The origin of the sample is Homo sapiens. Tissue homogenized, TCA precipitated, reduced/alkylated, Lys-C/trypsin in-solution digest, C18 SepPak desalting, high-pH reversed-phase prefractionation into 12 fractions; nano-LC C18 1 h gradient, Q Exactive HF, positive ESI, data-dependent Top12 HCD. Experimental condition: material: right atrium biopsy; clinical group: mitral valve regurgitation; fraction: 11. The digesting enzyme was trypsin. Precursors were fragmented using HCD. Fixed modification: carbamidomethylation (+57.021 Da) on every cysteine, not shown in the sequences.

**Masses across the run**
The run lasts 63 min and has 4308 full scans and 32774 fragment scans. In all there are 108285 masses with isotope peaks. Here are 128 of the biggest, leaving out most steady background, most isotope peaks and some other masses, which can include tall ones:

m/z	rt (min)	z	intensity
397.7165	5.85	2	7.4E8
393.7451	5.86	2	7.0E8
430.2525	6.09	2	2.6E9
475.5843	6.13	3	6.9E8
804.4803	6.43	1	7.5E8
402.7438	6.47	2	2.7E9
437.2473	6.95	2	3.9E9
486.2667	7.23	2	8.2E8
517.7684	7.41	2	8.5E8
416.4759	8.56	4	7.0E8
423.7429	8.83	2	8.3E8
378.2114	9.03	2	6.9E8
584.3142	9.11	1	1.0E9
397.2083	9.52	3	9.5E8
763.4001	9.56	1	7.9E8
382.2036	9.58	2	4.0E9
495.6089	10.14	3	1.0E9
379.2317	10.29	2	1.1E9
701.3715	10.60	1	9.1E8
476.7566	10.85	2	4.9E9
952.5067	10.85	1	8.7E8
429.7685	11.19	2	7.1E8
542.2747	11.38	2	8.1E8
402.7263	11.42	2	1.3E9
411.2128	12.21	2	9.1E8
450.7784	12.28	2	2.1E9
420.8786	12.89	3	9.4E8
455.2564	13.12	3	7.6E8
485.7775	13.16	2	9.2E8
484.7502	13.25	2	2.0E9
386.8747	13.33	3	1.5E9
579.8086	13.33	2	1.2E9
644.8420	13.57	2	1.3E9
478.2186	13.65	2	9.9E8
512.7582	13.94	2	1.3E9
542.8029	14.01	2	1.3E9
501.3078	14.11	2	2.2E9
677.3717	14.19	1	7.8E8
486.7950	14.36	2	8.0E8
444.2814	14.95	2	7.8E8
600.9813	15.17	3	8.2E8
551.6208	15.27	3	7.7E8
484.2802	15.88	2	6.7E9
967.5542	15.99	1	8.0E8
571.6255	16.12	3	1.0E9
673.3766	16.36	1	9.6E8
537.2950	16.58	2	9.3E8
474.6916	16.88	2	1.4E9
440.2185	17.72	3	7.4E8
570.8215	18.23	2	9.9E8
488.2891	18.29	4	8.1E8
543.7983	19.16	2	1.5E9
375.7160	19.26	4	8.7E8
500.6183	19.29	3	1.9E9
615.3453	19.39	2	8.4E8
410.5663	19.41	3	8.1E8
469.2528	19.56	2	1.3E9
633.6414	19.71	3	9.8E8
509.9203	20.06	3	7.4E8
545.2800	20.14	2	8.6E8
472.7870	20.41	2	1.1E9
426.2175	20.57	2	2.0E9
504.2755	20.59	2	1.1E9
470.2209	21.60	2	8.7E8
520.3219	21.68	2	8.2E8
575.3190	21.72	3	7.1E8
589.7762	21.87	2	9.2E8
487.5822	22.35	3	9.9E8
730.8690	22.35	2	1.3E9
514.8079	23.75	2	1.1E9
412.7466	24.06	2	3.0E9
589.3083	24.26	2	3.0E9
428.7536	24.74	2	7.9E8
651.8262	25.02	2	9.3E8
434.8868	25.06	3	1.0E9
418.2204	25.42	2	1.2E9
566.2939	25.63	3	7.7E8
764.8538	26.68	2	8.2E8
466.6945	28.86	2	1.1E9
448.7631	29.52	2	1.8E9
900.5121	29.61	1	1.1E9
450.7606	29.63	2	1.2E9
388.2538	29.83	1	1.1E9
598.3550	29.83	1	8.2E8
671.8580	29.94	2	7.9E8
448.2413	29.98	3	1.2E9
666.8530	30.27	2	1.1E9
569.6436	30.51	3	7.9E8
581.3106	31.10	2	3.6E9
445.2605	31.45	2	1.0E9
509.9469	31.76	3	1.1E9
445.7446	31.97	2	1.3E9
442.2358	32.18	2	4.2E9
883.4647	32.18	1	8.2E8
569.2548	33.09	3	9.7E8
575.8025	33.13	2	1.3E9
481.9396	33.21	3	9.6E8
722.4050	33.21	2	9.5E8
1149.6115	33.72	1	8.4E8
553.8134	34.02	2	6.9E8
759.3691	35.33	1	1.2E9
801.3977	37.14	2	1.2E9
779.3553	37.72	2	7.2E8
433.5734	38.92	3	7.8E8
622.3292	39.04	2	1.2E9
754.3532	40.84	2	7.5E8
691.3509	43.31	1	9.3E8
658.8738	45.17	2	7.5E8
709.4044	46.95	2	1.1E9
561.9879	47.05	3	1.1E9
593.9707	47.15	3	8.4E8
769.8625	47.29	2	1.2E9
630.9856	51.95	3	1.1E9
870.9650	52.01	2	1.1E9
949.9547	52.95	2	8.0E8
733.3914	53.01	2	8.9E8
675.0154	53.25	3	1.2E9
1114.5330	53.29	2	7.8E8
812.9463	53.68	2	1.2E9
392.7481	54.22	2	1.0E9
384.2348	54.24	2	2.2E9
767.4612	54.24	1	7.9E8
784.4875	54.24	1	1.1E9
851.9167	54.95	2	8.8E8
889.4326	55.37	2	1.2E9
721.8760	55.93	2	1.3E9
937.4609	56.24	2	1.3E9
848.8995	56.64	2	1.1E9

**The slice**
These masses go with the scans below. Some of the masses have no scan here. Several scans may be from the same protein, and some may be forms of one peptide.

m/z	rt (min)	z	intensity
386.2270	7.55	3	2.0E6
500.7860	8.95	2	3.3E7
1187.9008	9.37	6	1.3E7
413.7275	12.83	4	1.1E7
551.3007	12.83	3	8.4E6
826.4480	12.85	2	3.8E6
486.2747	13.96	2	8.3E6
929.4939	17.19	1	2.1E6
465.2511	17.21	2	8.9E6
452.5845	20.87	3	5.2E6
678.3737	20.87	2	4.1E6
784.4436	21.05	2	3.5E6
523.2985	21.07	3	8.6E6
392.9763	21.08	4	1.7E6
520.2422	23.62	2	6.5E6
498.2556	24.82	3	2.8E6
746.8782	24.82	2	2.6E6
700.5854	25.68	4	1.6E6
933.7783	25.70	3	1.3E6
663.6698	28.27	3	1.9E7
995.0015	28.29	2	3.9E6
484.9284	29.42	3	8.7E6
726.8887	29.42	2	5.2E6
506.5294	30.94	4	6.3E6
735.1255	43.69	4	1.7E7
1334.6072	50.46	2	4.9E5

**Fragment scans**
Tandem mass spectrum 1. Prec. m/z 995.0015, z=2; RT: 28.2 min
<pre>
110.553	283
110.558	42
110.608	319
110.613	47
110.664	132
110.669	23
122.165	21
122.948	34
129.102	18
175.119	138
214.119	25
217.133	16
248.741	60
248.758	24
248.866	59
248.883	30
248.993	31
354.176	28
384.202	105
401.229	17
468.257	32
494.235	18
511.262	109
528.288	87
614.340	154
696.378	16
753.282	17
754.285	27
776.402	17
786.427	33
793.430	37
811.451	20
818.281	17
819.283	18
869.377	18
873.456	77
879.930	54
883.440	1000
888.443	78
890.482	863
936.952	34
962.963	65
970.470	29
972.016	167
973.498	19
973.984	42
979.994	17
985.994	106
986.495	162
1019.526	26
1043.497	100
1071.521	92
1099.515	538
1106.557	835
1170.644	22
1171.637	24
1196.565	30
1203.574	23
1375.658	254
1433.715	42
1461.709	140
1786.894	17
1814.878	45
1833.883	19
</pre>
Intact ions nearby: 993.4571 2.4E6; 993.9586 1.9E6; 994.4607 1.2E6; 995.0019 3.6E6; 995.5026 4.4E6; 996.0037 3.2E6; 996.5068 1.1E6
Sequence: VNPFRPGDSEPPPAPGAQR (confident)
Source protein: Zyxin (ZYX, Q15942)
Peak annotations:
<pre>
110.553	283 <none>
110.558	42 <none>
110.608	319 <none>
110.613	47 <none>
110.664	132 <none>
110.669	23 <none>
122.165	21 <none>
122.948	34 <none>
129.102	18 <none>
175.119	138 <y1>
214.119	25 <b2>
217.133	16 <none>
248.741	60 <none>
248.758	24 <none>
248.866	59 <none>
248.883	30 <none>
248.993	31 <none>
354.176	28 <int PGAQ>
384.202	105 <none>
401.229	17 <int PFR>
468.257	32 <none>
494.235	18 <none>
511.262	109 <y5-NH3>
528.288	87 <y5>
614.340	154 <b5>
696.378	16 <y7>
753.282	17 <none>
754.285	27 <none>
776.402	17 <y8-NH3>
786.427	33 <none>
793.430	37 <y8>
811.451	20 <none>
818.281	17 <none>
819.283	18 <none>
869.377	18 <none>
873.456	77 <y9-NH3>
879.930	54 <y17-NH3++>
883.440	1000 <b8>
888.443	78 <y17++>
890.482	863 <y9>
936.952	34 <y18-NH3++>
962.963	65 <none>
970.470	29 <b9>
972.016	167 <none>
973.498	19 <none>
973.984	42 <none>
979.994	17 <none>
985.994	106 <parent-H2O++>
986.495	162 <parent-H2O++ isotope>
1019.526	26 <y10>
1043.497	100 <none>
1071.521	92 <a10>
1099.515	538 <b10>
1106.557	835 <y11>
1170.644	22 <none>
1171.637	24 <none>
1196.565	30 <b11>
1203.574	23 <y12-H2O>
1375.658	254 <y14>
1433.715	42 <a14>
1461.709	140 <b14>
1786.894	17 <a18>
1814.878	45 <b18>
1833.883	19 <none>
</pre>

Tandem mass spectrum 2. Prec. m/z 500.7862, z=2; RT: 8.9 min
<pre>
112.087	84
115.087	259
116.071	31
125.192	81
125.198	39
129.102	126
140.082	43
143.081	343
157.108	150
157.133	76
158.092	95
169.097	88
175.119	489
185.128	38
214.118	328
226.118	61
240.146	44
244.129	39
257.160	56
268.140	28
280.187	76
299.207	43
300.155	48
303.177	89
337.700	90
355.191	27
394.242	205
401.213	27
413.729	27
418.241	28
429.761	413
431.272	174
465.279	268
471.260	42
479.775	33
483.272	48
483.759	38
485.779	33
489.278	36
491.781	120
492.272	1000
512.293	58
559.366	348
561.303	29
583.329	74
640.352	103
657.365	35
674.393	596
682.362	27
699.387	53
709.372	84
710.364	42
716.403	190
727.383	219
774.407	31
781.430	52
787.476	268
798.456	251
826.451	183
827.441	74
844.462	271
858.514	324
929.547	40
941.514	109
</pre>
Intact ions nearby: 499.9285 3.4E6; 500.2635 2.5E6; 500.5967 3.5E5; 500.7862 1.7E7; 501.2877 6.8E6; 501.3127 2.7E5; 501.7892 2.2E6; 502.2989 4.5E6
Sequence: RQGGLAGSVR (confident)
Source protein: Caveolae-associated protein 3 (CAVIN3, Q969G5)
Peak annotations:
<pre>
112.087	84 <imm. R-NH3>
115.087	259 <none>
116.071	31 <none>
125.192	81 <none>
125.198	39 <none>
129.102	126 <none>
140.082	43 <none>
143.081	343 <none>
157.108	150 <y1-H2O>
157.133	76 <none>
158.092	95 <y1-NH3>
169.097	88 <none>
175.119	489 <y1>
185.128	38 <none>
214.118	328 <none>
226.118	61 <int GSV-H2O>
240.146	44 <none>
244.129	39 <int GSV>
257.160	56 <y2-NH3>
268.140	28 <b2-NH3>
280.187	76 <none>
299.207	43 <none>
300.155	48 <none>
303.177	89 <none>
337.700	90 <none>
355.191	27 <b8-H2O++>
394.242	205 <none>
401.213	27 <y4-NH3>
413.729	27 <b9++>
418.241	28 <y4>
429.761	413 <none>
431.272	174 <none>
465.279	268 <none>
471.260	42 <none>
479.775	33 <none>
483.272	48 <none>
483.759	38 <none>
485.779	33 <none>
489.278	36 <y5>
491.781	120 <parent-H2O++>
492.272	1000 <parent-NH3++>
512.293	58 <b5>
559.366	348 <none>
561.303	29 <none>
583.329	74 <b6>
640.352	103 <b7>
657.365	35 <none>
674.393	596 <none>
682.362	27 <none>
699.387	53 <a8>
709.372	84 <b8-H2O>
710.364	42 <none>
716.403	190 <y8>
727.383	219 <b8>
774.407	31 <none>
781.430	52 <none>
787.476	268 <none>
798.456	251 <a9>
826.451	183 <b9>
827.441	74 <y9-NH3>
844.462	271 <y9>
858.514	324 <none>
929.547	40 <none>
941.514	109 <none>
</pre>

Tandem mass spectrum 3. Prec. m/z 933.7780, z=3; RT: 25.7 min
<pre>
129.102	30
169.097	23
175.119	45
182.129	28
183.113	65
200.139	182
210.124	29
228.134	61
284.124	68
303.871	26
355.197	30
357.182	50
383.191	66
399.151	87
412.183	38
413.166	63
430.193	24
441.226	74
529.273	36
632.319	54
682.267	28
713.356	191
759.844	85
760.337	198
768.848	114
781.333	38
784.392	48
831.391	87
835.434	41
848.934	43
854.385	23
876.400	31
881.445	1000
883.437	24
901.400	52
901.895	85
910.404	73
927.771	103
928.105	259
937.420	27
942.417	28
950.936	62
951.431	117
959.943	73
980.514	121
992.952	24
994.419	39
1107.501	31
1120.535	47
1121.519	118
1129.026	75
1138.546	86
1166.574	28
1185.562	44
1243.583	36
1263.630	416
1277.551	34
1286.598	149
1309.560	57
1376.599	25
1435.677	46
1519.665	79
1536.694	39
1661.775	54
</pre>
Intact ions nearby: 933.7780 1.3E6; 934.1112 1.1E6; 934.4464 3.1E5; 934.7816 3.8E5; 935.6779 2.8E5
Sequence: QVSDLGSKGEHPEGDPGEVPAPSPQER (confident)
Source protein: Transforming acidic coiled-coil-containing protein 2 (TACC2, O95359)
Peak annotations:
<pre>
129.102	30 <none>
169.097	23 <int PA>
175.119	45 <y1>
182.129	28 <none>
183.113	65 <none>
200.139	182 <a2>
210.124	29 <b2-H2O>
228.134	61 <b2>
284.124	68 <int PEG>
303.871	26 <none>
355.197	30 <none>
357.182	50 <y6++>
383.191	66 <int PGEV>
399.151	87 <int PEGD>
412.183	38 <b4-H2O>
413.166	63 <b4-NH3>
430.193	24 <b4>
441.226	74 <y8++>
529.273	36 <y4>
632.319	54 <y12++>
682.267	28 <none>
713.356	191 <y6>
759.844	85 <b15-H2O++>
760.337	198 <b15-NH3++>
768.848	114 <b15++>
781.333	38 <none>
784.392	48 <y7>
831.391	87 <y16++>
835.434	41 <none>
848.934	43 <none>
854.385	23 <none>
876.400	31 <none>
881.445	1000 <y8>
883.437	24 <none>
901.400	52 <b18-H2O++>
901.895	85 <b18-NH3++>
910.404	73 <b18++>
927.771	103 <parent-H2O+++>
928.105	259 <parent-NH3+++>
937.420	27 <none>
942.417	28 <none>
950.936	62 <b19-H2O++>
951.431	117 <b19-NH3++>
959.943	73 <b19++>
980.514	121 <y9>
992.952	24 <y19++>
994.419	39 <none>
1107.501	31 <none>
1120.535	47 <b11-H2O>
1121.519	118 <b11-NH3>
1129.026	75 <y22++>
1138.546	86 <b11>
1166.574	28 <y11>
1185.562	44 <y23++>
1243.583	36 <none>
1263.630	416 <y12>
1277.551	34 <none>
1286.598	149 <y25++>
1309.560	57 <none>
1376.599	25 <none>
1435.677	46 <y14>
1519.665	79 <b15-NH3>
1536.694	39 <b15>
1661.775	54 <y16>
</pre>

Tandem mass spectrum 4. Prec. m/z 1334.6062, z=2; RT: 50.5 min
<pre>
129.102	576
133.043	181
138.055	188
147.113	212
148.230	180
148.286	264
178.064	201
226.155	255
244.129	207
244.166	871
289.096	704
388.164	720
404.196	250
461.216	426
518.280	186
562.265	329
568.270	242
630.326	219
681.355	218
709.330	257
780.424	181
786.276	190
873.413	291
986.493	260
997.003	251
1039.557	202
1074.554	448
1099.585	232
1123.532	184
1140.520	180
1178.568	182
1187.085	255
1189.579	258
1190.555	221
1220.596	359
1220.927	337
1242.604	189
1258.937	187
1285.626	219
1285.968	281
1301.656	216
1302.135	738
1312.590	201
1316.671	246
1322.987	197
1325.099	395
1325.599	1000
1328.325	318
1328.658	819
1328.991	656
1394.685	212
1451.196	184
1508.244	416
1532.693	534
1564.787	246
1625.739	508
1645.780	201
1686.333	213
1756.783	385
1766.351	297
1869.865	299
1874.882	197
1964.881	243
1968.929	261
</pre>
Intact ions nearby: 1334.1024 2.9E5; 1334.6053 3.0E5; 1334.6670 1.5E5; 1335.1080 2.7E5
Sequence: CQVFEETQIGGERYNFFTGCPK at M+1 (confident)
Source protein: T-complex protein 1 subunit eta (CCT7, Q99832)
Peak annotations:
<pre>
129.102	576 <y1-H2O>
133.043	181 <a1>
138.055	188 <none>
147.113	212 <y1>
148.230	180 <none>
148.286	264 <none>
178.064	201 <none>
226.155	255 <y2-H2O>
244.129	207 <none>
244.166	871 <y2>
289.096	704 <b2>
388.164	720 <b3>
404.196	250 <y3>
461.216	426 <y4>
518.280	186 <none>
562.265	329 <y5>
568.270	242 <none>
630.326	219 <none>
681.355	218 <none>
709.330	257 <y6>
780.424	181 <none>
786.276	190 <none>
873.413	291 <none>
986.493	260 <none>
997.003	251 <none>
1039.557	202 <none>
1074.554	448 <none>
1099.585	232 <none>
1123.532	184 <none>
1140.520	180 <y19++>
1178.568	182 <none>
1187.085	255 <none>
1189.579	258 <none>
1190.555	221 <none>
1220.596	359 <none>
1220.927	337 <none>
1242.604	189 <none>
1258.937	187 <none>
1285.626	219 <none>
1285.968	281 <none>
1301.656	216 <none>
1302.135	738 <none>
1312.590	201 <none>
1316.671	246 <none>
1322.987	197 <none>
1325.099	395 <parent-H2O++>
1325.599	1000 <parent-H2O++ isotope>
1328.325	318 <none>
1328.658	819 <none>
1328.991	656 <none>
1394.685	212 <none>
1451.196	184 <none>
1508.244	416 <none>
1532.693	534 <y13>
1564.787	246 <none>
1625.739	508 <none>
1645.780	201 <y14>
1686.333	213 <none>
1756.783	385 <none>
1766.351	297 <none>
1869.865	299 <none>
1874.882	197 <y16>
1964.881	243 <none>
1968.929	261 <none>
</pre>

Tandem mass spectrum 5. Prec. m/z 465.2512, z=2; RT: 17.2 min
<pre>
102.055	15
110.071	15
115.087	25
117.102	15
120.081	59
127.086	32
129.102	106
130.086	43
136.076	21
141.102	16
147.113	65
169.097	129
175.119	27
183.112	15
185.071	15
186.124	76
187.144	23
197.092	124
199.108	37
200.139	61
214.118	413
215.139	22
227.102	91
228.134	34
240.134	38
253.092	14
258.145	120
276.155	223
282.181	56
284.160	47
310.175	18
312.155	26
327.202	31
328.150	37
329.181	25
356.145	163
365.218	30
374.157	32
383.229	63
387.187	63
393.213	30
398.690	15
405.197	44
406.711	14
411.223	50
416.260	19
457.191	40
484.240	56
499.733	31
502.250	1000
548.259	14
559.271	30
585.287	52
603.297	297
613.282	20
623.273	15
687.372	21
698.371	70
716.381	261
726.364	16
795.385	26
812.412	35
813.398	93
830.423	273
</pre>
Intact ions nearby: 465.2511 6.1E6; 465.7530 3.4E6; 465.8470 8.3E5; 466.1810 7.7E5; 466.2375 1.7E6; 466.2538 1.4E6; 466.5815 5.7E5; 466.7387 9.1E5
Sequence: GLSLGPEEK (confident)
Source protein: CLOCK-interacting pacemaker (CIPC, Q9C0C6)
Peak annotations:
<pre>
102.055	15 <imm. E>
110.071	15 <none>
115.087	25 <none>
117.102	15 <none>
120.081	59 <none>
127.086	32 <none>
129.102	106 <y1-H2O>
130.086	43 <y1-NH3>
136.076	21 <none>
141.102	16 <none>
147.113	65 <y1>
169.097	129 <none>
175.119	27 <none>
183.112	15 <none>
185.071	15 <none>
186.124	76 <none>
187.144	23 <none>
197.092	124 <none>
199.108	37 <none>
200.139	61 <none>
214.118	413 <none>
215.139	22 <none>
227.102	91 <none>
228.134	34 <none>
240.134	38 <b3-H2O>
253.092	14 <none>
258.145	120 <b3>
276.155	223 <y2>
282.181	56 <none>
284.160	47 <none>
310.175	18 <none>
312.155	26 <none>
327.202	31 <none>
328.150	37 <none>
329.181	25 <none>
356.145	163 <int PEE>
365.218	30 <none>
374.157	32 <none>
383.229	63 <none>
387.187	63 <y3-H2O>
393.213	30 <none>
398.690	15 <none>
405.197	44 <y3>
406.711	14 <none>
411.223	50 <none>
416.260	19 <none>
457.191	40 <none>
484.240	56 <y4-H2O>
499.733	31 <none>
502.250	1000 <y4>
548.259	14 <none>
559.271	30 <y5>
585.287	52 <none>
603.297	297 <none>
613.282	20 <none>
623.273	15 <none>
687.372	21 <none>
698.371	70 <none>
716.381	261 <none>
726.364	16 <none>
795.385	26 <none>
812.412	35 <none>
813.398	93 <none>
830.423	273 <none>
</pre>

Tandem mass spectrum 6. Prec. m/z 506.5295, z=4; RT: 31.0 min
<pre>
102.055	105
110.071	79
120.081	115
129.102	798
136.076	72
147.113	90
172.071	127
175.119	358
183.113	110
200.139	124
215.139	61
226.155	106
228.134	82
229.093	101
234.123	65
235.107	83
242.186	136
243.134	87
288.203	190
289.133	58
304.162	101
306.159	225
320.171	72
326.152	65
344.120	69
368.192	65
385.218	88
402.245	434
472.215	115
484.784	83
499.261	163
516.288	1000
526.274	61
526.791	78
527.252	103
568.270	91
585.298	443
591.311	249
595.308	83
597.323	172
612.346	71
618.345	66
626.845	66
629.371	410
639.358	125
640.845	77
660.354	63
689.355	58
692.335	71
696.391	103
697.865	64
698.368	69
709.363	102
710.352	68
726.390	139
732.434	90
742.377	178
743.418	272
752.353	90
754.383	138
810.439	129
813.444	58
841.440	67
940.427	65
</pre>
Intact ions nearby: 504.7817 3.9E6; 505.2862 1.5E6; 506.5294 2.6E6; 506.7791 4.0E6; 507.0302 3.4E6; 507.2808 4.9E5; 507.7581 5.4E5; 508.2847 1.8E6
Sequence: IKNNDPKLEEVNLNNIR (confident)
Source protein: Tropomodulin-1 (TMOD1, P28289)
Peak annotations:
<pre>
102.055	105 <imm. E>
110.071	79 <none>
120.081	115 <none>
129.102	798 <none>
136.076	72 <none>
147.113	90 <none>
172.071	127 <none>
175.119	358 <y1>
183.113	110 <none>
200.139	124 <int NL-CO>
215.139	61 <int LE-CO>
226.155	106 <int PK>
228.134	82 <int NL>
229.093	101 <int NN>
234.123	65 <none>
235.107	83 <none>
242.186	136 <b2>
243.134	87 <int LE>
288.203	190 <y2>
289.133	58 <none>
304.162	101 <none>
306.159	225 <none>
320.171	72 <none>
326.152	65 <none>
344.120	69 <int NND>
368.192	65 <none>
385.218	88 <y3-NH3>
402.245	434 <y3>
472.215	115 <int KNND>
484.784	83 <none>
499.261	163 <y4-NH3>
516.288	1000 <y4>
526.274	61 <none>
526.791	78 <b9++>
527.252	103 <none>
568.270	91 <b5-NH3>
585.298	443 <b5>
591.311	249 <b10++>
595.308	83 <none>
597.323	172 <int PKLEE>
612.346	71 <y5-NH3>
618.345	66 <none>
626.845	66 <none>
629.371	410 <y5>
639.358	125 <none>
640.845	77 <b11++>
660.354	63 <none>
689.355	58 <b12-NH3++>
692.335	71 <none>
696.391	103 <int PKLEEV>
697.865	64 <b12++>
698.368	69 <b12++ isotope>
709.363	102 <none>
710.352	68 <none>
726.390	139 <y6-NH3>
732.434	90 <none>
742.377	178 <none>
743.418	272 <y6>
752.353	90 <none>
754.383	138 <none>
810.439	129 <b7>
813.444	58 <none>
841.440	67 <none>
940.427	65 <none>
</pre>

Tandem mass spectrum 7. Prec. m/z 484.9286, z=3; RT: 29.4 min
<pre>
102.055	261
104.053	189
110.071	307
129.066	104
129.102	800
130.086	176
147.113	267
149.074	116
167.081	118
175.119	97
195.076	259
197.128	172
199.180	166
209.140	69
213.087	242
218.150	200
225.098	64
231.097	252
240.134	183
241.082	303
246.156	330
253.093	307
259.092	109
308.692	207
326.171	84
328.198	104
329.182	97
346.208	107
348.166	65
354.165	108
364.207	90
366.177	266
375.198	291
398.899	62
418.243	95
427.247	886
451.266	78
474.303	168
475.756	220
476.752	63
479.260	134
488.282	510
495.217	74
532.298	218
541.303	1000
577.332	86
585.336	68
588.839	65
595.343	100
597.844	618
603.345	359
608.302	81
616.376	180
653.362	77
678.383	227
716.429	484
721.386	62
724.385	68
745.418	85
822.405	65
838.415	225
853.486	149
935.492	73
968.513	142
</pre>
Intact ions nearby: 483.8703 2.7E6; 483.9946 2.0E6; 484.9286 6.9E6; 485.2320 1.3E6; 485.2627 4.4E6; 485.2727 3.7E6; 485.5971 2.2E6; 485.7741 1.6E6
Sequence: EELLDHLEKQAK (confident)
Source protein: Tropomodulin-1 (TMOD1, P28289)
Peak annotations:
<pre>
102.055	261 <a1>
104.053	189 <none>
110.071	307 <imm. H>
129.066	104 <none>
129.102	800 <y1-H2O>
130.086	176 <y1-NH3>
147.113	267 <y1>
149.074	116 <none>
167.081	118 <none>
175.119	97 <none>
195.076	259 <none>
197.128	172 <none>
199.180	166 <none>
209.140	69 <none>
213.087	242 <none>
218.150	200 <y2>
225.098	64 <int DH-CO>
231.097	252 <a2>
240.134	183 <none>
241.082	303 <b2-H2O>
246.156	330 <none>
253.093	307 <int DH>
259.092	109 <b2>
308.692	207 <none>
326.171	84 <none>
328.198	104 <y3-H2O>
329.182	97 <y3-NH3>
346.208	107 <y3>
348.166	65 <none>
354.165	108 <b3-H2O>
364.207	90 <none>
366.177	266 <int LDH>
375.198	291 <none>
398.899	62 <y10+++>
418.243	95 <y7-H2O++>
427.247	886 <y7++>
451.266	78 <none>
474.303	168 <y4>
475.756	220 <y8-H2O++>
476.752	63 <none>
479.260	134 <int LLDH>
488.282	510 <none>
495.217	74 <int DHLE>
532.298	218 <y9-H2O++>
541.303	1000 <y9++>
577.332	86 <none>
585.336	68 <y5-H2O>
588.839	65 <y10-H2O++>
595.343	100 <none>
597.844	618 <y10++>
603.345	359 <y5>
608.302	81 <none>
616.376	180 <none>
653.362	77 <y11-H2O++>
678.383	227 <none>
716.429	484 <y6>
721.386	62 <none>
724.385	68 <none>
745.418	85 <none>
822.405	65 <none>
838.415	225 <none>
853.486	149 <y7>
935.492	73 <none>
968.513	142 <y8>
</pre>

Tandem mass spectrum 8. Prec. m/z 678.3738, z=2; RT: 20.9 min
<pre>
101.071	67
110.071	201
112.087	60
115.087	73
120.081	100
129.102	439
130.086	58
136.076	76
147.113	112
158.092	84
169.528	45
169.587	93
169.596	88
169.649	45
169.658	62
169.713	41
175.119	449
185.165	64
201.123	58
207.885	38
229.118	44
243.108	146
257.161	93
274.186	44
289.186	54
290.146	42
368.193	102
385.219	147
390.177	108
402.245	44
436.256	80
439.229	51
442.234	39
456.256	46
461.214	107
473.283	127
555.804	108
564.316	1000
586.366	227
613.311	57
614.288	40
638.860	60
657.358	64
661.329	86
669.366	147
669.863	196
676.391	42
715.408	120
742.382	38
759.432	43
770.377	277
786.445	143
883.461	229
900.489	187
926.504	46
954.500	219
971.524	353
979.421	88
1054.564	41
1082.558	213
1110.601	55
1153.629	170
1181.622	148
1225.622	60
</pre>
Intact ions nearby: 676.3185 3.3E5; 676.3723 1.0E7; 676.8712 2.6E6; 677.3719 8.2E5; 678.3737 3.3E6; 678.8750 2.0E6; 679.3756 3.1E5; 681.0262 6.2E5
Sequence: LDRANAEIAQVR (confident)
Source protein: Transforming acidic coiled-coil-containing protein 2 (TACC2, O95359)
Peak annotations:
<pre>
101.071	67 <imm. Q>
110.071	201 <none>
112.087	60 <imm. R-NH3>
115.087	73 <none>
120.081	100 <none>
129.102	439 <none>
130.086	58 <none>
136.076	76 <none>
147.113	112 <none>
158.092	84 <y1-NH3>
169.528	45 <none>
169.587	93 <none>
169.596	88 <none>
169.649	45 <none>
169.658	62 <none>
169.713	41 <none>
175.119	449 <y1>
185.165	64 <none>
201.123	58 <a2>
207.885	38 <none>
229.118	44 <b2>
243.108	146 <none>
257.161	93 <y2-NH3>
274.186	44 <y2>
289.186	54 <none>
290.146	42 <none>
368.193	102 <b3-NH3>
385.219	147 <b3>
390.177	108 <none>
402.245	44 <y3>
436.256	80 <none>
439.229	51 <b4-NH3>
442.234	39 <b8++>
456.256	46 <b4>
461.214	107 <none>
473.283	127 <y4>
555.804	108 <y10-NH3++>
564.316	1000 <y10++>
586.366	227 <y5>
613.311	57 <y11-NH3++>
614.288	40 <none>
638.860	60 <none>
657.358	64 <none>
661.329	86 <none>
669.366	147 <parent-H2O++>
669.863	196 <parent-NH3++>
676.391	42 <none>
715.408	120 <y6>
742.382	38 <a7>
759.432	43 <none>
770.377	277 <b7>
786.445	143 <y7>
883.461	229 <b8>
900.489	187 <y8>
926.504	46 <a9>
954.500	219 <b9>
971.524	353 <y9>
979.421	88 <none>
1054.564	41 <a10>
1082.558	213 <b10>
1110.601	55 <y10-NH3>
1153.629	170 <a11>
1181.622	148 <b11>
1225.622	60 <y11-NH3>
</pre>

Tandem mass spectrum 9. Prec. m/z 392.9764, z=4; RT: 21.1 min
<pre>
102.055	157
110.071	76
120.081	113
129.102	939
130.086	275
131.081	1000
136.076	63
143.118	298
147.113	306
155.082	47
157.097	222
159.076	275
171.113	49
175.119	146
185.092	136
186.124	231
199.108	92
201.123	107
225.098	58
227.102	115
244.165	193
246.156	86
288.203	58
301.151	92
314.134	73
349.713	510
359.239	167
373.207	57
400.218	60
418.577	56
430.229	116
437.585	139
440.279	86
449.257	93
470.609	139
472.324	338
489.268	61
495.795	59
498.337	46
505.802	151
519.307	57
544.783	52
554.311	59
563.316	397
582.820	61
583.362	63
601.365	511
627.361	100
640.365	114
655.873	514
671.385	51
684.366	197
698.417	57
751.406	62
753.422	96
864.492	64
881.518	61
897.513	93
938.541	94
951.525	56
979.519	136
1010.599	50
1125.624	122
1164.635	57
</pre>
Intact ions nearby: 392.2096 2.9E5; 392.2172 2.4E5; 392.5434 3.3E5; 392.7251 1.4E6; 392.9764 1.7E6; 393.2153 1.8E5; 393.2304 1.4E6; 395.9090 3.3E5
Sequence: SAVGKDLTRPLGPEK at M+1 (confident)
Source protein: Transforming acidic coiled-coil-containing protein 2 (TACC2, O95359)
Peak annotations:
<pre>
102.055	157 <imm. E>
110.071	76 <none>
120.081	113 <none>
129.102	939 <y1-H2O>
130.086	275 <y1-NH3>
131.081	1000 <a2>
136.076	63 <none>
143.118	298 <none>
147.113	306 <y1>
155.082	47 <none>
157.097	222 <none>
159.076	275 <b2>
171.113	49 <none>
175.119	146 <none>
185.092	136 <none>
186.124	231 <none>
199.108	92 <none>
201.123	107 <none>
225.098	58 <none>
227.102	115 <none>
244.165	193 <none>
246.156	86 <none>
288.203	58 <none>
301.151	92 <int GKD>
314.134	73 <none>
349.713	510 <none>
359.239	167 <none>
373.207	57 <y3>
400.218	60 <int VGKD>
418.577	56 <y11+++>
430.229	116 <y4>
437.585	139 <y12+++>
440.279	86 <none>
449.257	93 <y8++>
470.609	139 <y13+++>
472.324	338 <none>
489.268	61 <none>
495.795	59 <none>
498.337	46 <none>
505.802	151 <y9++>
519.307	57 <none>
544.783	52 <none>
554.311	59 <y10-H2O++>
563.316	397 <y10++>
582.820	61 <none>
583.362	63 <none>
601.365	511 <none>
627.361	100 <y11++>
640.365	114 <y6>
655.873	514 <y12++>
671.385	51 <none>
684.366	197 <none>
698.417	57 <none>
751.406	62 <none>
753.422	96 <none>
864.492	64 <none>
881.518	61 <none>
897.513	93 <y8>
938.541	94 <none>
951.525	56 <none>
979.519	136 <none>
1010.599	50 <y9>
1125.624	122 <y10>
1164.635	57 <none>
</pre>

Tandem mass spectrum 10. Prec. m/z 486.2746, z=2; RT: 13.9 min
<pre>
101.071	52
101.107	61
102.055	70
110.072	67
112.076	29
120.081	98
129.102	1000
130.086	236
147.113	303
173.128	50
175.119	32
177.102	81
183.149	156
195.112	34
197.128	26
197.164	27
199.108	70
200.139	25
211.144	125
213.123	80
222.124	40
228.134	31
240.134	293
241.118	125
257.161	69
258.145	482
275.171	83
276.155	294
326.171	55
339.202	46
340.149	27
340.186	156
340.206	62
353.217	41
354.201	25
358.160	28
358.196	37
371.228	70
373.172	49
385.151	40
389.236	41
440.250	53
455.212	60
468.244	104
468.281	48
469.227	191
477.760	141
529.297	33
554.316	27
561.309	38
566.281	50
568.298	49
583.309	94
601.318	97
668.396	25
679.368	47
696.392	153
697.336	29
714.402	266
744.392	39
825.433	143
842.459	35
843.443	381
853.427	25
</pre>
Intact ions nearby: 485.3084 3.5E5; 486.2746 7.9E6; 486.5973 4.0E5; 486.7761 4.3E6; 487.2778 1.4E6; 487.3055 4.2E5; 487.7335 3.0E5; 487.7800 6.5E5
Sequence: KEEPVLEK (confident)
Source protein: Transcription factor TFIIIB component B'' homolog (BDP1, A6H8Y1)
Peak annotations:
<pre>
101.071	52 <none>
101.107	61 <a1>
102.055	70 <imm. E>
110.072	67 <none>
112.076	29 <none>
120.081	98 <none>
129.102	1000 <y1-H2O>
130.086	236 <y1-NH3>
147.113	303 <y1>
173.128	50 <none>
175.119	32 <none>
177.102	81 <none>
183.149	156 <none>
195.112	34 <none>
197.128	26 <int PV>
197.164	27 <none>
199.108	70 <none>
200.139	25 <none>
211.144	125 <none>
213.123	80 <none>
222.124	40 <none>
228.134	31 <none>
240.134	293 <b2-H2O>
241.118	125 <b2-NH3>
257.161	69 <none>
258.145	482 <b2>
275.171	83 <none>
276.155	294 <y2>
326.171	55 <int EPV>
339.202	46 <none>
340.149	27 <none>
340.186	156 <b6-NH3++>
340.206	62 <none>
353.217	41 <none>
354.201	25 <none>
358.160	28 <none>
358.196	37 <none>
371.228	70 <y3-H2O>
373.172	49 <none>
385.151	40 <none>
389.236	41 <y3>
440.250	53 <none>
455.212	60 <int EEPV>
468.244	104 <none>
468.281	48 <none>
469.227	191 <none>
477.760	141 <parent-NH3++>
529.297	33 <none>
554.316	27 <none>
561.309	38 <none>
566.281	50 <b5-NH3>
568.298	49 <none>
583.309	94 <b5>
601.318	97 <none>
668.396	25 <a6>
679.368	47 <b6-NH3>
696.392	153 <b6>
697.336	29 <none>
714.402	266 <y6>
744.392	39 <none>
825.433	143 <b7>
842.459	35 <none>
843.443	381 <y7>
853.427	25 <none>
</pre>

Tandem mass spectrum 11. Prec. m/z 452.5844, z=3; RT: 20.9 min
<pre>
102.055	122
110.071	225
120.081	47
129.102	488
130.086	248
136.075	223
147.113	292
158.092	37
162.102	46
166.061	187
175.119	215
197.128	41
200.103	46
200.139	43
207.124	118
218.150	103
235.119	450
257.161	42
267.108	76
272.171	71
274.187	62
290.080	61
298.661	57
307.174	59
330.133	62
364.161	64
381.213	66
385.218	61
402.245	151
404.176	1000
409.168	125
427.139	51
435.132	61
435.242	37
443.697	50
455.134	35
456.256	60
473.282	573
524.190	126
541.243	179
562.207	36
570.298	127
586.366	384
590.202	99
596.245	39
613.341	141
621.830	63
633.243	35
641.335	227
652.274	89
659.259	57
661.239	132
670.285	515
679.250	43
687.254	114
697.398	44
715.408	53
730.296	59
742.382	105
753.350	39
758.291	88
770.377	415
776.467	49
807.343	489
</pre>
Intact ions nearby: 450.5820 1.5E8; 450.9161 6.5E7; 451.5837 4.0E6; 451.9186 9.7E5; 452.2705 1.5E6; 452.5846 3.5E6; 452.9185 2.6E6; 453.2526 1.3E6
The same neutral mass as scan 8, in a different charge state and at about the same time. Shared peaks include scan 8's b4, b7, y1, y2, y3, y4, y5 and y6.
Sequence: LDRANAEIAQVR (confident)
Source protein: Transforming acidic coiled-coil-containing protein 2 (TACC2, O95359)
Peak annotations:
<pre>
102.055	122 <imm. E>
110.071	225 <none>
120.081	47 <none>
129.102	488 <none>
130.086	248 <none>
136.075	223 <none>
147.113	292 <none>
158.092	37 <y1-NH3>
162.102	46 <none>
166.061	187 <none>
175.119	215 <y1>
197.128	41 <none>
200.103	46 <none>
200.139	43 <none>
207.124	118 <none>
218.150	103 <none>
235.119	450 <none>
257.161	42 <y2-NH3>
267.108	76 <none>
272.171	71 <none>
274.187	62 <y2>
290.080	61 <none>
298.661	57 <none>
307.174	59 <none>
330.133	62 <none>
364.161	64 <none>
381.213	66 <none>
385.218	61 <b3>
402.245	151 <y3>
404.176	1000 <none>
409.168	125 <none>
427.139	51 <none>
435.132	61 <none>
435.242	37 <none>
443.697	50 <none>
455.134	35 <none>
456.256	60 <b4>
473.282	573 <y4>
524.190	126 <none>
541.243	179 <none>
562.207	36 <none>
570.298	127 <b5>
586.366	384 <y5>
590.202	99 <none>
596.245	39 <none>
613.341	141 <a6>
621.830	63 <y11++>
633.243	35 <none>
641.335	227 <b6>
652.274	89 <none>
659.259	57 <none>
661.239	132 <none>
670.285	515 <none>
679.250	43 <none>
687.254	114 <none>
697.398	44 <y6-H2O>
715.408	53 <y6>
730.296	59 <none>
742.382	105 <a7>
753.350	39 <b7-NH3>
758.291	88 <none>
770.377	415 <b7>
776.467	49 <none>
807.343	489 <none>
</pre>

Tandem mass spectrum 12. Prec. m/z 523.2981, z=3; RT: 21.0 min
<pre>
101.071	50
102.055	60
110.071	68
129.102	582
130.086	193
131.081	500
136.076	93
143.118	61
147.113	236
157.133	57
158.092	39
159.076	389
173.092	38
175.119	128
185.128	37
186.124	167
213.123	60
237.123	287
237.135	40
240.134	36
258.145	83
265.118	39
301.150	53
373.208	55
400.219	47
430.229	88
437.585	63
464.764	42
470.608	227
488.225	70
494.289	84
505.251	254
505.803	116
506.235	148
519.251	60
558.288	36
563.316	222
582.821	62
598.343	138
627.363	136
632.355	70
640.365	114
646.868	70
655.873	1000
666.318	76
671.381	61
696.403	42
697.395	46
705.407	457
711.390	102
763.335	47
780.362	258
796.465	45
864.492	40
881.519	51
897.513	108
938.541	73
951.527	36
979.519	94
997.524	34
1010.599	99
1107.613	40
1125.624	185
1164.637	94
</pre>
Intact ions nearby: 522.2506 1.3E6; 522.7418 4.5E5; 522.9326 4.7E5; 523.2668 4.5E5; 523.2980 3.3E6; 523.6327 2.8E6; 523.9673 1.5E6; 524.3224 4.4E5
Sequence: SAVGKDLTRPLGPEK (confident)
Source protein: Transforming acidic coiled-coil-containing protein 2 (TACC2, O95359)
Peak annotations:
<pre>
101.071	50 <none>
102.055	60 <imm. E>
110.071	68 <none>
129.102	582 <y1-H2O>
130.086	193 <y1-NH3>
131.081	500 <a2>
136.076	93 <none>
143.118	61 <none>
147.113	236 <y1>
157.133	57 <none>
158.092	39 <none>
159.076	389 <b2>
173.092	38 <none>
175.119	128 <none>
185.128	37 <none>
186.124	167 <int GK>
213.123	60 <none>
237.123	287 <none>
237.135	40 <none>
240.134	36 <b3-H2O>
258.145	83 <b3>
265.118	39 <none>
301.150	53 <int GKD>
373.208	55 <y3>
400.219	47 <int VGKD>
430.229	88 <y4>
437.585	63 <y12+++>
464.764	42 <b9++>
470.608	227 <y13+++>
488.225	70 <none>
494.289	84 <y14+++>
505.251	254 <none>
505.803	116 <y9++>
506.235	148 <none>
519.251	60 <none>
558.288	36 <b6>
563.316	222 <y10++>
582.821	62 <none>
598.343	138 <b12++>
627.363	136 <y11++>
632.355	70 <none>
640.365	114 <y6>
646.868	70 <b13++>
655.873	1000 <y12++>
666.318	76 <none>
671.381	61 <none>
696.403	42 <y13-H2O++>
697.395	46 <none>
705.407	457 <y13++>
711.390	102 <b14++>
763.335	47 <none>
780.362	258 <none>
796.465	45 <y7>
864.492	40 <none>
881.519	51 <none>
897.513	108 <y8>
938.541	73 <none>
951.527	36 <none>
979.519	94 <none>
997.524	34 <none>
1010.599	99 <y9>
1107.613	40 <y10-H2O>
1125.624	185 <y10>
1164.637	94 <none>
</pre>

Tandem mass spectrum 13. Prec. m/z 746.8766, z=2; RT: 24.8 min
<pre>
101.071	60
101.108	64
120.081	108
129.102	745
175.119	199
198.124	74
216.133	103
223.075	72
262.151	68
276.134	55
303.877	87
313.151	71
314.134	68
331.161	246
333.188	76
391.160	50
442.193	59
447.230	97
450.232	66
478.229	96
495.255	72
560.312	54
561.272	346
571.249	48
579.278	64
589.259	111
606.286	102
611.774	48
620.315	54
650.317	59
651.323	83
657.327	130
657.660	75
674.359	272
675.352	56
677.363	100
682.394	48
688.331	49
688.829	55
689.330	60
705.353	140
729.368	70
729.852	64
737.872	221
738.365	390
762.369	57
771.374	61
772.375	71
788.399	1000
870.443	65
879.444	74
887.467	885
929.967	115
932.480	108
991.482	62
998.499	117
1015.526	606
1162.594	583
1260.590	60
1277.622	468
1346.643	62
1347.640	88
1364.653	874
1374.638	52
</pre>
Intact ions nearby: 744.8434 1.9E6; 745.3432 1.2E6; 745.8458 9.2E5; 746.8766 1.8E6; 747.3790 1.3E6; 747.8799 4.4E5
Sequence: KSDFQVNLNNASR (confident)
Source protein: Catenin delta-1 (CTNND1, O60716)
Peak annotations:
<pre>
101.071	60 <imm. Q>
101.108	64 <a1>
120.081	108 <imm. F>
129.102	745 <none>
175.119	199 <y1>
198.124	74 <b2-H2O>
216.133	103 <b2>
223.075	72 <none>
262.151	68 <y2>
276.134	55 <int FQ>
303.877	87 <none>
313.151	71 <b3-H2O>
314.134	68 <b3-NH3>
331.161	246 <b3>
333.188	76 <y3>
391.160	50 <int DFQ>
442.193	59 <none>
447.230	97 <y4>
450.232	66 <a4>
478.229	96 <b4>
495.255	72 <none>
560.312	54 <none>
561.272	346 <y5>
571.249	48 <none>
579.278	64 <none>
589.259	111 <b5-NH3>
606.286	102 <b5>
611.774	48 <none>
620.315	54 <none>
650.317	59 <none>
651.323	83 <none>
657.327	130 <y6-NH3>
657.660	75 <none>
674.359	272 <y6>
675.352	56 <none>
677.363	100 <a6>
682.394	48 <none>
688.331	49 <b6-NH3>
688.829	55 <none>
689.330	60 <none>
705.353	140 <b6>
729.368	70 <none>
729.852	64 <none>
737.872	221 <parent-H2O++>
738.365	390 <parent-NH3++>
762.369	57 <none>
771.374	61 <y7-NH3>
772.375	71 <none>
788.399	1000 <y7>
870.443	65 <y8-NH3>
879.444	74 <none>
887.467	885 <y8>
929.967	115 <none>
932.480	108 <b8>
991.482	62 <none>
998.499	117 <y9-NH3>
1015.526	606 <y9>
1162.594	583 <y10>
1260.590	60 <y11-NH3>
1277.622	468 <y11>
1346.643	62 <y12-H2O>
1347.640	88 <y12-H2O isotope>
1364.653	874 <y12>
1374.638	52 <none>
</pre>

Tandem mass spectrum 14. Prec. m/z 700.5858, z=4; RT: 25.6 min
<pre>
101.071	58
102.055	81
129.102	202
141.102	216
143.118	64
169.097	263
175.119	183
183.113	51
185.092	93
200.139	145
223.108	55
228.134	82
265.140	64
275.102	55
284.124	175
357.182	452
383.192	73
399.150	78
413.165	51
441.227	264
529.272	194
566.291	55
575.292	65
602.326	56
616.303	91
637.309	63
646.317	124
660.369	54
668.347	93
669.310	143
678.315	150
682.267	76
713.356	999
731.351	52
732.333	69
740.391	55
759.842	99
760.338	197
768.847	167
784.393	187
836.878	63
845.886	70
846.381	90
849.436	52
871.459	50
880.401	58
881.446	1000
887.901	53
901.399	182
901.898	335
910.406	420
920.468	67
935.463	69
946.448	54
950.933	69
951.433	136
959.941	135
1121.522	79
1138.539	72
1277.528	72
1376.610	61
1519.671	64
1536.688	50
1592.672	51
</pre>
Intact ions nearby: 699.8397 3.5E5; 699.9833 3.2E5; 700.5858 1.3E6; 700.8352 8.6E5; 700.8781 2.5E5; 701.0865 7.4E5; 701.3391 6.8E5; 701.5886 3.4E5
The same neutral mass as scan 3, in a different charge state and at about the same time. Shared peaks include scan 3's b19++, y1, y4, y6, y6++, y7, y8 and y8++.
Sequence: QVSDLGSKGEHPEGDPGEVPAPSPQER (probable)
Source protein: Transforming acidic coiled-coil-containing protein 2 (TACC2, O95359)
Peak annotations:
<pre>
101.071	58 <a1>
102.055	81 <imm. E>
129.102	202 <none>
141.102	216 <int PA-CO>
143.118	64 <none>
169.097	263 <int PA>
175.119	183 <y1>
183.113	51 <none>
185.092	93 <int PS>
200.139	145 <a2>
223.108	55 <none>
228.134	82 <b2>
265.140	64 <y4++>
275.102	55 <none>
284.124	175 <int PEG>
357.182	452 <y6++>
383.192	73 <int PGEV>
399.150	78 <int PEGD>
413.165	51 <b4-NH3>
441.227	264 <y8++>
529.272	194 <y4>
566.291	55 <none>
575.292	65 <none>
602.326	56 <none>
616.303	91 <y5>
637.309	63 <none>
646.317	124 <none>
660.369	54 <none>
668.347	93 <none>
669.310	143 <none>
678.315	150 <none>
682.267	76 <none>
713.356	999 <y6>
731.351	52 <none>
732.333	69 <none>
740.391	55 <none>
759.842	99 <b15-H2O++>
760.338	197 <b15-NH3++>
768.847	167 <b15++>
784.393	187 <y7>
836.878	63 <b17-H2O++>
845.886	70 <b17++>
846.381	90 <b17++ isotope>
849.436	52 <none>
871.459	50 <none>
880.401	58 <none>
881.446	1000 <y8>
887.901	53 <none>
901.399	182 <b18-H2O++>
901.898	335 <b18-NH3++>
910.406	420 <b18++>
920.468	67 <none>
935.463	69 <none>
946.448	54 <none>
950.933	69 <b19-H2O++>
951.433	136 <b19-NH3++>
959.941	135 <b19++>
1121.522	79 <b11-NH3>
1138.539	72 <b11>
1277.528	72 <none>
1376.610	61 <none>
1519.671	64 <b15-NH3>
1536.688	50 <b15>
1592.672	51 <none>
</pre>

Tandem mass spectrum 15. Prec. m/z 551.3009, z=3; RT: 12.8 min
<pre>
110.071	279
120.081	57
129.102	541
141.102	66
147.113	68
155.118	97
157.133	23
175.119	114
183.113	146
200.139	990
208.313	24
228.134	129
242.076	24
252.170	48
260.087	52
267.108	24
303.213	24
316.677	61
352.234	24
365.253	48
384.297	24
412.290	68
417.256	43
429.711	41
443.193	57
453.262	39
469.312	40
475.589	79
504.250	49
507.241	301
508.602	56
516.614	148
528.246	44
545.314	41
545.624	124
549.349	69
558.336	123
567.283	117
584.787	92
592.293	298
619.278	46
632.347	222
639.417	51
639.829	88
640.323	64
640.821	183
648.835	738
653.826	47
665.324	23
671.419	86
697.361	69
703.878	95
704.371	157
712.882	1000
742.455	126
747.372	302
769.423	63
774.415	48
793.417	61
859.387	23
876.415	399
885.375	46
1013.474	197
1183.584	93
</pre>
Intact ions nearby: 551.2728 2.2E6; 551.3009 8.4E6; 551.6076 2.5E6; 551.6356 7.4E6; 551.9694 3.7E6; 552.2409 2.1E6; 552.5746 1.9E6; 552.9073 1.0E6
Sequence: NIKLGIHEDSQNRK (confident)
Source protein: Heat shock protein HSP 90-alpha (HSP90AA1, P07900)
Peak annotations:
<pre>
110.071	279 <imm. H>
120.081	57 <none>
129.102	541 <y1-H2O>
141.102	66 <none>
147.113	68 <y1>
155.118	97 <none>
157.133	23 <none>
175.119	114 <none>
183.113	146 <none>
200.139	990 <a2>
208.313	24 <none>
228.134	129 <b2>
242.076	24 <none>
252.170	48 <none>
260.087	52 <none>
267.108	24 <int HE>
303.213	24 <y2>
316.677	61 <y5++>
352.234	24 <none>
365.253	48 <none>
384.297	24 <none>
412.290	68 <int IKLG>
417.256	43 <y3>
429.711	41 <none>
443.193	57 <none>
453.262	39 <b8++>
469.312	40 <b4>
475.589	79 <y12+++>
504.250	49 <none>
507.241	301 <y8++>
508.602	56 <none>
516.614	148 <none>
528.246	44 <none>
545.314	41 <y4>
545.624	124 <parent-NH3+++>
549.349	69 <none>
558.336	123 <none>
567.283	117 <none>
584.787	92 <none>
592.293	298 <y10++>
619.278	46 <none>
632.347	222 <y5>
639.417	51 <b6>
639.829	88 <y11-H2O++>
640.323	64 <y11-NH3++>
640.821	183 <none>
648.835	738 <y11++>
653.826	47 <none>
665.324	23 <none>
671.419	86 <none>
697.361	69 <none>
703.878	95 <y12-H2O++>
704.371	157 <y12-NH3++>
712.882	1000 <y12++>
742.455	126 <none>
747.372	302 <y6>
769.423	63 <y13++>
774.415	48 <none>
793.417	61 <none>
859.387	23 <y7-NH3>
876.415	399 <y7>
885.375	46 <none>
1013.474	197 <y8>
1183.584	93 <y10>
</pre>

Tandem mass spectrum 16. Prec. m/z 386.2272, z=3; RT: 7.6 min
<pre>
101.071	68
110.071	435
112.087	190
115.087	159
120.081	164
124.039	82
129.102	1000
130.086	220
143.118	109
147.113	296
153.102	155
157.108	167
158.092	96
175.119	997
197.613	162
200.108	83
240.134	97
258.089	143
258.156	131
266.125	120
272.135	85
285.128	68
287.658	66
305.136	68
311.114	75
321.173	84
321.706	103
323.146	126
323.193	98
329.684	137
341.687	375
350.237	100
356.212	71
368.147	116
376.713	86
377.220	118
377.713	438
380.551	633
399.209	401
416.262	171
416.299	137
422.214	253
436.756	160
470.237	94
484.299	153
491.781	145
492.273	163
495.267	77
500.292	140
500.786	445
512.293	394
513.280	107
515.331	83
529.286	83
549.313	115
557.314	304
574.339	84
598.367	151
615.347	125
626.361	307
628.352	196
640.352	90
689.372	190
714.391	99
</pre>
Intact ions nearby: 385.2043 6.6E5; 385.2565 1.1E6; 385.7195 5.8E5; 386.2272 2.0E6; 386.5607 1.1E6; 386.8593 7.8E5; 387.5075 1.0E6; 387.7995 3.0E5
Compared with scan 2, this peptide measures about 156.10 Da heavier. Recurring here: that scan's b5, b7 and y1. Shifted by that mass, divided by the ion's charge: that scan's b9++ to 491.78 (b10++ here), y4 to 574.34 (y5 here).
Sequence: RQGGLAGSVRR (confident)
Source protein: Caveolae-associated protein 3 (CAVIN3, Q969G5)
Peak annotations:
<pre>
101.071	68 <imm. Q>
110.071	435 <none>
112.087	190 <imm. R-NH3>
115.087	159 <none>
120.081	164 <none>
124.039	82 <none>
129.102	1000 <none>
130.086	220 <none>
143.118	109 <none>
147.113	296 <none>
153.102	155 <none>
157.108	167 <y1-H2O>
158.092	96 <y1-NH3>
175.119	997 <y1>
197.613	162 <none>
200.108	83 <b4++>
240.134	97 <none>
258.089	143 <none>
258.156	131 <none>
266.125	120 <none>
272.135	85 <none>
285.128	68 <none>
287.658	66 <none>
305.136	68 <none>
311.114	75 <none>
321.173	84 <none>
321.706	103 <none>
323.146	126 <none>
323.193	98 <y6++>
329.684	137 <none>
341.687	375 <none>
350.237	100 <none>
356.212	71 <none>
368.147	116 <none>
376.713	86 <none>
377.220	118 <none>
377.713	438 <none>
380.551	633 <parent-NH3+++>
399.209	401 <b4>
416.262	171 <none>
416.299	137 <none>
422.214	253 <none>
436.756	160 <y9++>
470.237	94 <none>
484.299	153 <a5>
491.781	145 <b10++>
492.273	163 <y10-NH3++>
495.267	77 <b5-NH3>
500.292	140 <y4-NH3>
500.786	445 <y10++>
512.293	394 <b5>
513.280	107 <none>
515.331	83 <none>
529.286	83 <none>
549.313	115 <none>
557.314	304 <y5-NH3>
574.339	84 <y5>
598.367	151 <none>
615.347	125 <none>
626.361	307 <none>
628.352	196 <y6-NH3>
640.352	90 <b7>
689.372	190 <none>
714.391	99 <none>
</pre>

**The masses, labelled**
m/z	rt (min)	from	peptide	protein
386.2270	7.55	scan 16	RQGGLAGSVRR	CAVIN3
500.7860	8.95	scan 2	RQGGLAGSVR	CAVIN3
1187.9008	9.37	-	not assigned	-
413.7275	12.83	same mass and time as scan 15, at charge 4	NIKLGIHEDSQNRK	HSP90AA1
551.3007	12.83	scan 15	NIKLGIHEDSQNRK	HSP90AA1
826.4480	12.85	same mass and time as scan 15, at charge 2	NIKLGIHEDSQNRK	HSP90AA1
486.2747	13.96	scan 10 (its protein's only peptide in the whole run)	KEEPVLEK	BDP1 (rests on one peptide)
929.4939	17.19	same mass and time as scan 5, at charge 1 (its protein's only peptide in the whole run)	GLSLGPEEK	CIPC (rests on one peptide)
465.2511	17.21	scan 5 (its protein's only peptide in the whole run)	GLSLGPEEK	CIPC (rests on one peptide)
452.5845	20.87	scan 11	LDRANAEIAQVR	TACC2
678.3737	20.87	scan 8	LDRANAEIAQVR	TACC2
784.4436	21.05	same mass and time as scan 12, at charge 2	SAVGKDLTRPLGPEK	TACC2
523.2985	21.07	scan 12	SAVGKDLTRPLGPEK	TACC2
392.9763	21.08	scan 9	SAVGKDLTRPLGPEK at M+1	TACC2
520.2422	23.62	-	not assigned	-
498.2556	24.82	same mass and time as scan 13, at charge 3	KSDFQVNLNNASR	CTNND1
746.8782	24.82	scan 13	KSDFQVNLNNASR	CTNND1
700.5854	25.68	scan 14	QVSDLGSKGEHPEGDPGEVPAPSPQER	TACC2
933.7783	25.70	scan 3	QVSDLGSKGEHPEGDPGEVPAPSPQER	TACC2
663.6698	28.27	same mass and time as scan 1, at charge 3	VNPFRPGDSEPPPAPGAQR	ZYX
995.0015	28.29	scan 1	VNPFRPGDSEPPPAPGAQR	ZYX
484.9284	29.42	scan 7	EELLDHLEKQAK	TMOD1
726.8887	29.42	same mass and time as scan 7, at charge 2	EELLDHLEKQAK	TMOD1
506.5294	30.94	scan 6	IKNNDPKLEEVNLNNIR	TMOD1
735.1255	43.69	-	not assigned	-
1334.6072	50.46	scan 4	CQVFEETQIGGERYNFFTGCPK at M+1	CCT7

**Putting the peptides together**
- Scans 2 and 16: 2 peptides of Caveolae-associated protein 3 (CAVIN3, Q969G5). These scans cover residues 49-59 of its 261 residues.
- Scans 3, 8, 9, 11, 12 and 14: 3 peptides of Transforming acidic coiled-coil-containing protein 2 (TACC2, O95359). These scans cover residues 471-497, 1436-1450 and 2885-2896 of its 2948 residues.
- Scans 6 and 7: 2 peptides of Tropomodulin-1 (TMOD1, P28289). These scans cover residues 65-76 and 190-206 of its 359 residues.